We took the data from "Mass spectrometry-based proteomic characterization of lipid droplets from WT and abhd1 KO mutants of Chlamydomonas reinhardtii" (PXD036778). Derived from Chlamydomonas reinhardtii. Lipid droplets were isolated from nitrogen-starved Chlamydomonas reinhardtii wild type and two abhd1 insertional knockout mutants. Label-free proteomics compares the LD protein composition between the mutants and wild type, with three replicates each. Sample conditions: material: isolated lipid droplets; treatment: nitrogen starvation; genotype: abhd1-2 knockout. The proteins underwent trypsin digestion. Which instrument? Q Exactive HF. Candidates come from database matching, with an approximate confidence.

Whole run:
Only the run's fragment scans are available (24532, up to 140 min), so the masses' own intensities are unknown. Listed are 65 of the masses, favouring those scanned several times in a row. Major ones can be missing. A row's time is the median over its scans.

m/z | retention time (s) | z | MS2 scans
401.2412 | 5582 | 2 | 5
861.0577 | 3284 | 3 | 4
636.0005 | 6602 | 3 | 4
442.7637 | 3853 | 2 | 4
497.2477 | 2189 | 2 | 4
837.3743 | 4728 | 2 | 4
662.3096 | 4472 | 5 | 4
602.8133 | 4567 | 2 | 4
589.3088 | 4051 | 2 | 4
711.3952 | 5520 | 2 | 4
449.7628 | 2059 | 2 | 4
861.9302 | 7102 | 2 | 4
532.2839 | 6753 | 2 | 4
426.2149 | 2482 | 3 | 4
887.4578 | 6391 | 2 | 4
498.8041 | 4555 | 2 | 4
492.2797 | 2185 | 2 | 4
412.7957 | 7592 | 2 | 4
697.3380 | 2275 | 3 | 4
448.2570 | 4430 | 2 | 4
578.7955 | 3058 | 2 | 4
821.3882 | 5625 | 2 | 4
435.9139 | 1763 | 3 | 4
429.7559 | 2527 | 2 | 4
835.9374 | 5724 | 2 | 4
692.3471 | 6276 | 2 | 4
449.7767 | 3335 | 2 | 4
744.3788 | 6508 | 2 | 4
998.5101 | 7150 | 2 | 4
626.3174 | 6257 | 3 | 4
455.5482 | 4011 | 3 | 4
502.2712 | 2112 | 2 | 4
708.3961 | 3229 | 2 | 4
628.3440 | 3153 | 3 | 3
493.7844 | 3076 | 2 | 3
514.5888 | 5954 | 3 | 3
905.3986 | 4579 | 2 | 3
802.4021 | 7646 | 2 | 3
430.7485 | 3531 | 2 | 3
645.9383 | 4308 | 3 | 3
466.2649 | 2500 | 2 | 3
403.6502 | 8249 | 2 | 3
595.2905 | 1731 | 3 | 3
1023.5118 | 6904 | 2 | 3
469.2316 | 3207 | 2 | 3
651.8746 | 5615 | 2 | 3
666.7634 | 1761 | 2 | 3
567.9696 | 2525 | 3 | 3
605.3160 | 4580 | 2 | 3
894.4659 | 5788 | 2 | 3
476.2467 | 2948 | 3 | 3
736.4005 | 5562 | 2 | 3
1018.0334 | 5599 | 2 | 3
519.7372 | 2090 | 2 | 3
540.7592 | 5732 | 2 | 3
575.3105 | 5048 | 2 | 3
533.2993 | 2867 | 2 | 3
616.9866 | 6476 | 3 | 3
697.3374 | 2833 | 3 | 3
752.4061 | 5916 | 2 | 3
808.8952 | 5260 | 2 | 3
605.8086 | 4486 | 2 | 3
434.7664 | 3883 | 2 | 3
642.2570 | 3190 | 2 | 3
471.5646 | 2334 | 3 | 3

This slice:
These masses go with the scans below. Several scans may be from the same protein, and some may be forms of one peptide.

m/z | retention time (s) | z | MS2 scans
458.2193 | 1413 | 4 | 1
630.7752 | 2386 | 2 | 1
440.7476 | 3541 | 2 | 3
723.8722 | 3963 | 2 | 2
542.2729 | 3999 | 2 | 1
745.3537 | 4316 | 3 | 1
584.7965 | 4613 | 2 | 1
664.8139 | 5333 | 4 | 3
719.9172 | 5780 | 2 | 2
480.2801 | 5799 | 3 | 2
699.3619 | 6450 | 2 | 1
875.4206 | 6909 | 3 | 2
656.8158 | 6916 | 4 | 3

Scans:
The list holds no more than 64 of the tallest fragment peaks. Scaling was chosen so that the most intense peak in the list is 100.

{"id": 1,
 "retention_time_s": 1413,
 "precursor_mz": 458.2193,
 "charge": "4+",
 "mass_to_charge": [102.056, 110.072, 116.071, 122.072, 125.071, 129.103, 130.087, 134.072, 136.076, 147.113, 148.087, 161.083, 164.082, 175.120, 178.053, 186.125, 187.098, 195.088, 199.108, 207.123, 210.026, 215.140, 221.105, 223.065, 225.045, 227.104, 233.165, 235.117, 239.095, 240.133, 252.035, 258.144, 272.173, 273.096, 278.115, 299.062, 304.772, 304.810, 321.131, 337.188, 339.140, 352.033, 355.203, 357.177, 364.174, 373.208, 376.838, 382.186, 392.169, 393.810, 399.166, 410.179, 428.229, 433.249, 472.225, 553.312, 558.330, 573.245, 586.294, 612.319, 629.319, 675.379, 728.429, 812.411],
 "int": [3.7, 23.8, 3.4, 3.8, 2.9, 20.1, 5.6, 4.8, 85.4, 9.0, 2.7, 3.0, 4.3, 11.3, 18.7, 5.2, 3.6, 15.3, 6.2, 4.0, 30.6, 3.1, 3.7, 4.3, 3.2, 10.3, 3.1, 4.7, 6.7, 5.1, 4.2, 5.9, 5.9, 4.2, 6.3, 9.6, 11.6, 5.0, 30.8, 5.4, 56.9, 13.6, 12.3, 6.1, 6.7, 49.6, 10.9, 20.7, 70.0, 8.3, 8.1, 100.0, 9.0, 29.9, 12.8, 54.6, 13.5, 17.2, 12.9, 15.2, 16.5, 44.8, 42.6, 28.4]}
Peptide candidates: {"HGGSAYNYDHGLGKPEK": "near certain, 99%"}
Assignments: 410.179 b5; 136.076 immonium Y; 392.169 b5-H2O; 339.140 b4; 373.208 y3; 728.429 y7; 321.131 b4-H2O; 433.249 y8^2; 110.072 immonium H; 382.186 a5; 129.103 y1-H2O; 573.245 b6; 629.319 y11^2; 195.088 b2; 558.330 y5; 355.203 y3-H2O; 227.104 int. PE; 147.113 y1; 278.115 b6-H2O^2; 199.108 int. PE-CO; 258.144 y2-H2O; 130.087 y1-NH3; 186.125 int. GK; 102.056 immonium E

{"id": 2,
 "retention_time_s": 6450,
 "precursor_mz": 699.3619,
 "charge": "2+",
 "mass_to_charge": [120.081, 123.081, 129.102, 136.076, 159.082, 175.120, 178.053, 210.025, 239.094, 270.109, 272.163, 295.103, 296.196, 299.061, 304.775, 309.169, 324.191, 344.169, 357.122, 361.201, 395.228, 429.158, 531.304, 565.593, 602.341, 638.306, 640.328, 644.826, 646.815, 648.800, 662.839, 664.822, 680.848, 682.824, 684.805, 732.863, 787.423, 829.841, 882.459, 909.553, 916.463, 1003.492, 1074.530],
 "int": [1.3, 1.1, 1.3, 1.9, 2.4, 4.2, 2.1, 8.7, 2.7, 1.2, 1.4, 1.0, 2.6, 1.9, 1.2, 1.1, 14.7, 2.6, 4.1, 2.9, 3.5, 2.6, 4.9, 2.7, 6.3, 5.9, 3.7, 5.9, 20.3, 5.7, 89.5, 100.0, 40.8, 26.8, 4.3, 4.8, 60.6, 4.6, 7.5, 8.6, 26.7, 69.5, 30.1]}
Peptide candidates: {"[-17.0265]-QVIASEGQAGLWR": "near certain, 99%"}
Assignments: 1003.492 y9; 787.423 y7; 1074.530 y10; 916.463 y8; 324.191 b3; 602.341 y5; 531.304 y4; 175.120 y1; 395.228 b4; 361.201 y2; 344.169 y2-NH3; 296.196 a3

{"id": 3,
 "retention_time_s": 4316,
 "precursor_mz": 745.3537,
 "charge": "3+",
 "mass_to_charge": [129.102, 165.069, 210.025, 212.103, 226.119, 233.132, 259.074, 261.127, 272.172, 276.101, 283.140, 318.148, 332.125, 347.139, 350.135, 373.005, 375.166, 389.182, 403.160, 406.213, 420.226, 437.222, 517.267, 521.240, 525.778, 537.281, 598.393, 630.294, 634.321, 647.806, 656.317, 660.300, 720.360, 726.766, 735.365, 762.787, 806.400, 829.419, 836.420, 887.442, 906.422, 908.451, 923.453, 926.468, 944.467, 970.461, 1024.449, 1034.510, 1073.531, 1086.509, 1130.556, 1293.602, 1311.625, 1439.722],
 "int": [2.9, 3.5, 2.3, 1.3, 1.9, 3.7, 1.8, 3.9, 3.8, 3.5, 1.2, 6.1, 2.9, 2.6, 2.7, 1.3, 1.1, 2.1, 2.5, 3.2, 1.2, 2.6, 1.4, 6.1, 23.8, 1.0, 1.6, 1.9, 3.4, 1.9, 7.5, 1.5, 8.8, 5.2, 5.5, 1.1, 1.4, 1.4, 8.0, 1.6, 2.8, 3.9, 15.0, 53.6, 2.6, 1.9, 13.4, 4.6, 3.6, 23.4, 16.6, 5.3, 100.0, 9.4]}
Peptide candidates: {"M[+15.9949]QADSFVKPQYSTTIDC[+57.0215]VK": "near certain, 99%"}
Assignments: 1311.625 b11; 1086.509 y9; 923.453 y8; 1439.722 y12; 720.360 y12^2; 836.420 y7; 656.317 b11^2; 521.240 y4; 735.365 y6; 1293.602 b11-H2O; 261.127 y4^2; 276.101 b2; 634.321 y5; 406.213 y3; 332.125 int. DSF-H2O; 129.102 y1-H2O; 906.422 y8-NH3; 350.135 int. DSF; 347.139 b3; 944.467 y16^2; 389.182 y3-NH3; 647.806 y11-NH3^2; 226.119 int. PQ; 259.074 b2-NH3; 212.103 b2-CH4SO; 283.140 b3-CH4SO

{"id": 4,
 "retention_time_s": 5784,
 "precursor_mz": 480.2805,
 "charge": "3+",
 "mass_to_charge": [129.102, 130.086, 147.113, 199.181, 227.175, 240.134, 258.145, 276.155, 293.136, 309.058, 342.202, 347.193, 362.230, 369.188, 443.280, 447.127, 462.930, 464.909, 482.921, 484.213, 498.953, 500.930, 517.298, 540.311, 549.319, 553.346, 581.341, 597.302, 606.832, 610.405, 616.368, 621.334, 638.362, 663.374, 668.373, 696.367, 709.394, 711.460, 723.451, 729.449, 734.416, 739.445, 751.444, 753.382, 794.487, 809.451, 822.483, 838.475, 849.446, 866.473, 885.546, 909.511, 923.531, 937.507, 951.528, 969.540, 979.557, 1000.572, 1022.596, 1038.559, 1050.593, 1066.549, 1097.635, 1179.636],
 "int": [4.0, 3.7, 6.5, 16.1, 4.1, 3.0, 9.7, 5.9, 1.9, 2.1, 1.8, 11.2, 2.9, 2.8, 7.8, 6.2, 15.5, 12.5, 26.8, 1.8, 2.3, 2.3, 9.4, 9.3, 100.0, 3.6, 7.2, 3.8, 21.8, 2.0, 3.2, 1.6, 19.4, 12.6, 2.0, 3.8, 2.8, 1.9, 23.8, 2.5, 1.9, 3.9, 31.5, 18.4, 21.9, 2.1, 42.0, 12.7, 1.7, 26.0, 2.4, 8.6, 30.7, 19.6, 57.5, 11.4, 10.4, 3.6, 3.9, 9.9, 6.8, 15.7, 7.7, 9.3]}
Peptide candidates: {"LLDPDRLVGIAEK": "near certain, 99%"}
Assignments: 549.319 y10^2; 606.832 y11^2; 638.362 int. PDRLVG; 199.181 a2; 663.374 y12^2; 347.193 y3; 979.557 b9; 258.145 y2-H2O; 517.298 y5; 540.311 y10-H2O^2; 443.280 y8^2; 1097.635 y10; 581.341 int. PDRLV; 147.113 y1; 276.155 y2; 227.175 b2; 129.102 y1-H2O; 130.086 y1-NH3; 1000.572 y9; 616.368 y6; 369.188 int. PDR; 729.449 y7; 885.546 y8; 342.202 b3; 484.213 int. DPDR

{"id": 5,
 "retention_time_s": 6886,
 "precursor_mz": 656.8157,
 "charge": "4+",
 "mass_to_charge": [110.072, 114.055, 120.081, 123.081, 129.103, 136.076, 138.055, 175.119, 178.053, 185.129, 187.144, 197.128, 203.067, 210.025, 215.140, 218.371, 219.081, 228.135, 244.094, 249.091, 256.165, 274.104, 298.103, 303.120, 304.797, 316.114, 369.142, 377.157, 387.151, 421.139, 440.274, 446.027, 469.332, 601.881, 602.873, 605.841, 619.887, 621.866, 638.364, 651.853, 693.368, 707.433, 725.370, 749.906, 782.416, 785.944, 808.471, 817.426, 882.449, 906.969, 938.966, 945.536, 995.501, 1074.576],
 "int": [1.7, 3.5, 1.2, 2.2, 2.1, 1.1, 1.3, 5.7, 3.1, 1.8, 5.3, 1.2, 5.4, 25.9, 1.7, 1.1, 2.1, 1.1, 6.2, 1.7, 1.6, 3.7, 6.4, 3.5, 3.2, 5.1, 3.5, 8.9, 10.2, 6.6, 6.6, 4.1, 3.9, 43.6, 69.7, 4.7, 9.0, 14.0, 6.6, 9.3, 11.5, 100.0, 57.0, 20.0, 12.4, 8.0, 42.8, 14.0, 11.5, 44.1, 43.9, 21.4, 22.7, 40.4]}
Peptide candidates: {"[+42.0106]-ASDAM[+15.9949]TINEALM[+15.9949]EVEHTPAVHKR": "near certain, 99%"}
Assignments: 707.433 y6; 725.370 y12^2; 906.969 y16-CH4SO^2; 938.966 y16^2; 808.471 y7; 1074.576 y9; 995.501 y17^2; 945.536 y8; 817.426 y14^2; 693.368 y12-CH4SO^2; 387.151 b4; 651.853 y11^2; 421.139 int. SDAM[+15.9949]; 440.274 y3; 298.103 b3-H2O; 244.094 int. NE; 175.119 y1; 203.067 int. SD; 187.144 int. TI-CO; 316.114 b3; 274.104 int. SDA; 369.142 b4-H2O; 114.055 b1; 219.081 int. AM[+15.9949]; 185.129 int. AL; 249.091 int. M[+15.9949]T; 215.140 int. TI; 110.072 immonium H; 197.128 int. TI-H2O; 228.135 int. IN

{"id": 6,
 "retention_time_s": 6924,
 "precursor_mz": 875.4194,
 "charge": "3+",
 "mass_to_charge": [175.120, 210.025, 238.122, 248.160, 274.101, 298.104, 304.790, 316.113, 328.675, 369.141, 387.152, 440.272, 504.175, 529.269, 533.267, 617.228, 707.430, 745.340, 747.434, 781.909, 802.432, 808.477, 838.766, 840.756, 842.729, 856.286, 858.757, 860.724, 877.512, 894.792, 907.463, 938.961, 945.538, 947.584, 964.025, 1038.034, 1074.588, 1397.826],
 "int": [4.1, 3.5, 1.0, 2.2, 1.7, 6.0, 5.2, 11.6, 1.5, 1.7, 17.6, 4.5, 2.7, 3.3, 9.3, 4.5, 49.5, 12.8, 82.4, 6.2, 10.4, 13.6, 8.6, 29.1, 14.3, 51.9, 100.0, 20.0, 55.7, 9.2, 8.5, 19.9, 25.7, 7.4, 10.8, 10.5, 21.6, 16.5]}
Same neutral mass as scan 5, in a different charge state. Recurring here: that scan's b4, y1, y3, y6, y7, y8, y9 and y16^2.
Peptide candidates: {"[+42.0106]-ASDAM[+15.9949]TINEALM[+15.9949]EVEHTPAVHKR": "very likely, 90%"}
Assignments: 707.430 y6; 945.538 y8; 1074.588 y9; 938.961 y16^2; 387.152 b4; 808.477 y7; 316.113 b3; 781.909 y13^2; 298.104 b3-H2O; 440.272 y3; 617.228 b6-H2O; 175.120 y1; 274.101 int. SDA; 369.141 b4-H2O

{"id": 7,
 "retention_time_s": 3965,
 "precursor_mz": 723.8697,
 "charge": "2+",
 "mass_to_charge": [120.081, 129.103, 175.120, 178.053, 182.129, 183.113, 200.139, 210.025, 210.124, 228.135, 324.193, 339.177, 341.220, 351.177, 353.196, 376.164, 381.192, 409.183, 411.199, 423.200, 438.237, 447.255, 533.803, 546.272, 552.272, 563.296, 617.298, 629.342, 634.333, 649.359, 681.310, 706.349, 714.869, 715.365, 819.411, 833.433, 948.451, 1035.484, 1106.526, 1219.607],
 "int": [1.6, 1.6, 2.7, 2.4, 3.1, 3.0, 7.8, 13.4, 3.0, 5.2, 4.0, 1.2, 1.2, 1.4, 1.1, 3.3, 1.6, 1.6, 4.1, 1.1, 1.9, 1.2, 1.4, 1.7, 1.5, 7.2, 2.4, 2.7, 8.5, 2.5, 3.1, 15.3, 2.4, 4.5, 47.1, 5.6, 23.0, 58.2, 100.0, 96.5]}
Peptide candidates: {"QVIASEGQAGLW[+31.9898]R": "very likely, 90%"}
Assignments: 1106.526 y10; 1219.607 y11; 1035.484 y9; 819.411 y7; 948.451 y8; 634.333 y5; 200.139 a2; 563.296 y4; 228.135 b2; 715.365 precursor-NH3^2; 324.193 b3-NH3; 376.164 y2-NH3; 210.124 b2-H2O; 175.120 y1; 617.298 y5-NH3; 714.869 precursor-H2O^2; 546.272 y4-NH3; 341.220 b3

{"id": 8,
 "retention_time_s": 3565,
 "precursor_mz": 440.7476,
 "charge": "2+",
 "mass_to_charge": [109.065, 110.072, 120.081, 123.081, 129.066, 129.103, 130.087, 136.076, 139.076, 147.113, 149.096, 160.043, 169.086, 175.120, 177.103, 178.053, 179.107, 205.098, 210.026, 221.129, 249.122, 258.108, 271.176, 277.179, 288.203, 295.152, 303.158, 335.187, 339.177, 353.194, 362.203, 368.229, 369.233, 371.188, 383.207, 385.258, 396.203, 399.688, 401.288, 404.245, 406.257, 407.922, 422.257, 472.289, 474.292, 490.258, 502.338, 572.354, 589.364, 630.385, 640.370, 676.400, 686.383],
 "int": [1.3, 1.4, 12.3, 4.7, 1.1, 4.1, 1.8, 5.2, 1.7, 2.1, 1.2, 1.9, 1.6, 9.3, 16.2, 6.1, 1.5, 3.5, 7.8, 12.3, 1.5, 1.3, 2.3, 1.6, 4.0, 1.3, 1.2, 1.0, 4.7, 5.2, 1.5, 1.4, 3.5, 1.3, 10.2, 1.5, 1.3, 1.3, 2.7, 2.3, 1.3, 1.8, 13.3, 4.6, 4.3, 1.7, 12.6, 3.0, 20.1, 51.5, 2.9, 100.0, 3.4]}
Peptide candidates: {"GFSSTILR": "near certain, 99%"}
Assignments: 676.400 y6; 589.364 y5; 177.103 a2; 502.338 y4; 120.081 immonium F; 175.120 y1; 288.203 y2; 205.098 b2; 401.288 y3; 271.176 y2-NH3

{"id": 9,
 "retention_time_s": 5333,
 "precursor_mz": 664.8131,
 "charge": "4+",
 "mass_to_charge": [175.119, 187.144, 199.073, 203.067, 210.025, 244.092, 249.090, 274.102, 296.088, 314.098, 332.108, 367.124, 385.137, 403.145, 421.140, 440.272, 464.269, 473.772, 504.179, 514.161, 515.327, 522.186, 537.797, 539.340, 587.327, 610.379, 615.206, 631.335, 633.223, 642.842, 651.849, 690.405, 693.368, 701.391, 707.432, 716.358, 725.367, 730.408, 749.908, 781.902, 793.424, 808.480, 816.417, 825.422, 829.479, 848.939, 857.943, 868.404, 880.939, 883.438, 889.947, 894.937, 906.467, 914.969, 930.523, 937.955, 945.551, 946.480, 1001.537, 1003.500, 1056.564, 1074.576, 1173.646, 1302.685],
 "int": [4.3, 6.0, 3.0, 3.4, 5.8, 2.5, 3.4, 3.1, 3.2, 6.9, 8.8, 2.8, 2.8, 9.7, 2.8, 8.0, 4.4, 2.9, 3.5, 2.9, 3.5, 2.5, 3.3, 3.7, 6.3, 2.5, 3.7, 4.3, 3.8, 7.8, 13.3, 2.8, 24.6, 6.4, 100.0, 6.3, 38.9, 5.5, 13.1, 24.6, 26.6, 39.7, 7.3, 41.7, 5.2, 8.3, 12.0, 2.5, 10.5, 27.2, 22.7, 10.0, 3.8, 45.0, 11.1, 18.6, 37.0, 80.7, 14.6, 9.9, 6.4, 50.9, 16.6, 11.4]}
Peptide candidates: {"[+42.0106]-SSDAM[+15.9949]TINESLM[+15.9949]EVEHTPAVHKR": "near certain, 99%"}
Assignments: 707.432 y6; 1074.576 y9; 825.422 y14^2; 808.480 y7; 725.367 y12^2; 793.424 y14-CH4SO^2; 781.902 y13^2; 693.368 y12-CH4SO^2; 889.947 y15^2; 937.955 y16-H2O^2; 1173.646 y10; 651.849 y11^2; 749.908 y13-CH4SO^2; 857.943 y15-CH4SO^2; 1302.685 y11; 880.939 y15-H2O^2; 1003.500 y17^2; 403.145 b4; 332.108 b3; 440.272 y3; 642.842 y11-H2O^2; 816.417 y14-H2O^2; 314.098 b3-H2O; 1056.564 y9-H2O; 587.327 y10^2; 716.358 y12-H2O^2; 464.269 y8-H2O^2; 175.119 y1; 633.223 b6-H2O; 539.340 y4; 249.090 int. M[+15.9949]T; 203.067 int. SD; 537.797 y9^2; 274.102 int. SDA; 199.073 b2-H2O; 421.140 int. SDAM[+15.9949]; 385.137 b4-H2O; 690.405 y6-NH3; 244.092 int. NE; 610.379 y5

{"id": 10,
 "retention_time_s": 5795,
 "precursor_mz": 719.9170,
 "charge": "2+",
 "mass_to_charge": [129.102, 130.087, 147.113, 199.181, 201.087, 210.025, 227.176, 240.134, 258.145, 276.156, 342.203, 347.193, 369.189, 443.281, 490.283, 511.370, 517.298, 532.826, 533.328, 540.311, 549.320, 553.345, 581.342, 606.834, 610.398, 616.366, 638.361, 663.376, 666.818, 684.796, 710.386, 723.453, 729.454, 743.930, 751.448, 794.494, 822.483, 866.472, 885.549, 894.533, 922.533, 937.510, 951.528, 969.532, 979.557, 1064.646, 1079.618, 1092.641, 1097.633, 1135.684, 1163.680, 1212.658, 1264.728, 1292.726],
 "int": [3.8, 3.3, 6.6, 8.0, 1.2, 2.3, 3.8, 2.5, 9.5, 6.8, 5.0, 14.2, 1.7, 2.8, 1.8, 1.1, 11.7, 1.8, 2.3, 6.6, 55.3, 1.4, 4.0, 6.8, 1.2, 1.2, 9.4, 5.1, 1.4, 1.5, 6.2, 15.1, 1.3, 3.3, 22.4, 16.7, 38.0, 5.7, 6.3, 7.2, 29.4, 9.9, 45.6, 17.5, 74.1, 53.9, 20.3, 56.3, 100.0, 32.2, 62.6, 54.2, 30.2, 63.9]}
Same neutral mass as scan 4, in a different charge state and at about the same time. Recurring here: scan 4's y6, y7, y8, y8^2, y10, y10^2, y11^2 and y12^2.
Peptide candidates: {"LLDPDRLVGIAEK": "near certain, 99%"}
Assignments: 1097.633 y10; 979.557 b9; 1292.726 b12; 1163.680 b11; 1092.641 b10; 549.320 y10^2; 1212.658 y11; 1064.646 a10; 1135.684 a11; 1264.728 a12; 922.533 b8; 1079.618 y10-H2O; 347.193 y3; 517.298 y5; 258.145 y2-H2O; 638.361 int. PDRLVG; 199.181 a2; 276.156 y2; 606.834 y11^2; 147.113 y1; 540.311 y10-H2O^2; 885.549 y8; 710.386 b6; 663.376 y12^2; 342.203 b3; 581.342 int. PDRLV; 129.102 y1-H2O; 227.176 b2; 130.087 y1-NH3; 443.281 y8^2; 490.283 b9^2; 369.189 int. PDR; 729.454 y7; 201.087 int. AE; 616.366 y6

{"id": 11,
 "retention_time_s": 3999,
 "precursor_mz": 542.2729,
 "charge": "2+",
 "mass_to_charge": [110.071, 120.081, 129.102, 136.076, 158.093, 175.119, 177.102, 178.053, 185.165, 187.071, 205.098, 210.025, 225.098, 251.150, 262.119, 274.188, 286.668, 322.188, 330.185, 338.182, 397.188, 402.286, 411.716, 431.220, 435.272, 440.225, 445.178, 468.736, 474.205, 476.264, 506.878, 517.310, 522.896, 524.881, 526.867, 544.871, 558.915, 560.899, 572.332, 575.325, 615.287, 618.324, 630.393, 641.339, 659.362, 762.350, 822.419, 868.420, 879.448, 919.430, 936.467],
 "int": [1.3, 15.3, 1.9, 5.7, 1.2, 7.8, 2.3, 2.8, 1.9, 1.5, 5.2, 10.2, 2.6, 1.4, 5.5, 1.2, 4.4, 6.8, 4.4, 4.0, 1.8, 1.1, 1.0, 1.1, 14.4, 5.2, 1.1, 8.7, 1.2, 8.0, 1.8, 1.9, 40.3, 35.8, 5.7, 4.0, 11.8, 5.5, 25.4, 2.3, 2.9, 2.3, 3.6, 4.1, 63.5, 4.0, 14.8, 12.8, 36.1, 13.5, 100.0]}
Peptide candidates: {"FGGYSHLFR": "near certain, 99%"}
Assignments: 936.467 y8; 659.362 y5; 879.448 y7; 572.332 y4; 120.081 immonium F; 822.419 y6; 435.272 y3; 468.736 y8^2; 175.119 y1; 322.188 y2; 136.076 immonium Y; 262.119 b3; 440.225 y7^2; 205.098 b2; 286.668 y4^2; 330.185 y5^2; 762.350 b7; 338.182 int. SHL; 225.098 int. SH; 177.102 a2; 251.150 int. HL; 110.071 immonium H; 158.093 y1-NH3; 431.220 y7-H2O^2; 411.716 y6^2

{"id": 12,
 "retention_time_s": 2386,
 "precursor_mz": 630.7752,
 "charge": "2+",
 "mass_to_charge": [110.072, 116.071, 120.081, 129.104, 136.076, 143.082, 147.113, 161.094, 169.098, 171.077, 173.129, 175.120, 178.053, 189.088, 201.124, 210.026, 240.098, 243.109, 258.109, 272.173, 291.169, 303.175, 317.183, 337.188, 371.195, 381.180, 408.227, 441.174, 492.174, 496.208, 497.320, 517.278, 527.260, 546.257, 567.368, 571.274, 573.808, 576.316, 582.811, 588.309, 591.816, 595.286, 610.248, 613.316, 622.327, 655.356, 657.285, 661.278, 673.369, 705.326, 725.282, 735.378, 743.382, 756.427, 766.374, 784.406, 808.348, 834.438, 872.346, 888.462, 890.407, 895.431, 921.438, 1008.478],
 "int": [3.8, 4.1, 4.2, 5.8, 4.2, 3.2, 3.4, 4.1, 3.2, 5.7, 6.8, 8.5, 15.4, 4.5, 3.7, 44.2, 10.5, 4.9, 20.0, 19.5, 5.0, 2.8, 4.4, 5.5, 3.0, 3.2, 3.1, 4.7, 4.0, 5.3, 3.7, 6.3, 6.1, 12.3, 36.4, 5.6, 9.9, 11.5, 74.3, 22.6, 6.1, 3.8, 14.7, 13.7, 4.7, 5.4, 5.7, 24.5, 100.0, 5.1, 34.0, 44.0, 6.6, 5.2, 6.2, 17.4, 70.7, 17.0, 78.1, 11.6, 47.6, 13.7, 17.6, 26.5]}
Peptide candidates: {"STSLFDNDM[+15.9949]SK": "near certain, 99%"}
Assignments: 872.346 y7; 808.348 y7-CH4SO; 725.282 y6; 661.278 y6-CH4SO; 258.109 b3-H2O; 921.438 y8-CH4SO; 610.248 y5; 546.257 y5-CH4SO; 171.077 b2-H2O; 496.208 y4; 189.088 b2; 317.183 y3-CH4SO; 120.081 immonium F; 161.094 a2; 147.113 y1; 381.180 y3; 371.195 b4-H2O

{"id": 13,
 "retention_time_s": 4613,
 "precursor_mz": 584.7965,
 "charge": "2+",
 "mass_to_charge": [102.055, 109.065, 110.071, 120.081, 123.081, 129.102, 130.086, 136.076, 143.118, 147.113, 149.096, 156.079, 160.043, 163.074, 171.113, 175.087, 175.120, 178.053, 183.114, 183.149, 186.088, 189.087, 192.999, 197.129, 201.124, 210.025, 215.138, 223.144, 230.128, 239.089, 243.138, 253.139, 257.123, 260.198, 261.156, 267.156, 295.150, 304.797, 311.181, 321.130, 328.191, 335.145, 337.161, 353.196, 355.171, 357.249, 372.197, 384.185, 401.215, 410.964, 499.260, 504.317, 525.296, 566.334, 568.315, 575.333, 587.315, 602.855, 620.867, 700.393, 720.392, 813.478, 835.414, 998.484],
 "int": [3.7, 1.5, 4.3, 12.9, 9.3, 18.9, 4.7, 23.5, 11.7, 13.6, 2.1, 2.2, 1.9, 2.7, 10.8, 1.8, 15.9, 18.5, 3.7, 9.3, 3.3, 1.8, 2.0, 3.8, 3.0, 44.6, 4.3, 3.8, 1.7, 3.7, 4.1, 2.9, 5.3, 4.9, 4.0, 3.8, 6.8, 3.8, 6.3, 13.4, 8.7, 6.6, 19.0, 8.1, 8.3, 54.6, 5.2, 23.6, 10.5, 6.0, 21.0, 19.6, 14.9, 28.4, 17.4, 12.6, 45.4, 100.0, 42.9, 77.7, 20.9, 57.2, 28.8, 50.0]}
Peptide candidates: {"VAYDSEFPIK": "near certain, 99%"}
Assignments: 357.249 y3; 998.484 y8; 835.414 y7; 136.076 immonium Y; 720.392 y6; 504.317 y4; 129.102 y1-H2O; 147.113 y1; 120.081 immonium F; 143.118 a2; 171.113 b2; 260.198 y2; 130.086 y1-NH3; 102.055 immonium E

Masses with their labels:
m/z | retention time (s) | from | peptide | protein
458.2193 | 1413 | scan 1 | HGGSAYNYDHGLGKPEK | Ammonium transporter (A8HSA2)
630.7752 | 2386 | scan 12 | STSLFDNDM[+15.9949]SK | Uncharacterized protein (A0A2K3D902)
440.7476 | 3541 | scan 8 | GFSSTILR | a variant or close relative of Uncharacterized protein (A8IT08)
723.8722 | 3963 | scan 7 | QVIASEGQAGLW[+31.9898]R | a variant or close relative of Uncharacterized protein (A8IT08)
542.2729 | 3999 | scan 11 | FGGYSHLFR | Ammonium transporter (A8HSA2)
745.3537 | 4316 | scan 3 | M[+15.9949]QADSFVKPQYSTTIDC[+57.0215]VK | a variant or close relative of Uncharacterized protein (A8IT08)
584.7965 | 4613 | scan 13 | VAYDSEFPIK | Uncharacterized protein (A0A2K3CV95)
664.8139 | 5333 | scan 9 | [+42.0106]-SSDAM[+15.9949]TINESLM[+15.9949]EVEHTPAVHKR | Uncharacterized protein (A8IT08)
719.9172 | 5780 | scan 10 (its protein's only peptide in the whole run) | LLDPDRLVGIAEK | cox2a (rests on one peptide)
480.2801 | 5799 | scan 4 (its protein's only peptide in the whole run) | LLDPDRLVGIAEK | cox2a (rests on one peptide)
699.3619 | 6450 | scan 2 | [-17.0265]-QVIASEGQAGLWR | a variant or close relative of Uncharacterized protein (A8IT08)
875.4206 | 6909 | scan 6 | [+42.0106]-ASDAM[+15.9949]TINEALM[+15.9949]EVEHTPAVHKR | a variant or close relative of Uncharacterized protein (A8IT08)
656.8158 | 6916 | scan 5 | [+42.0106]-ASDAM[+15.9949]TINEALM[+15.9949]EVEHTPAVHKR | a variant or close relative of Uncharacterized protein (A8IT08)

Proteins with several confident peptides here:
- Scans 1 and 11: 2 peptides of Ammonium transporter (CHLRE_13g569850v5, A8HSA2). These scans cover residues 205-213 and 477-493 of its 499 residues.
- Scans 2, 3, 5, 6, 7, 8 and 9: 5 peptides of Uncharacterized protein (CHLRE_04g223300v5, A8IT08) or of its close relatives.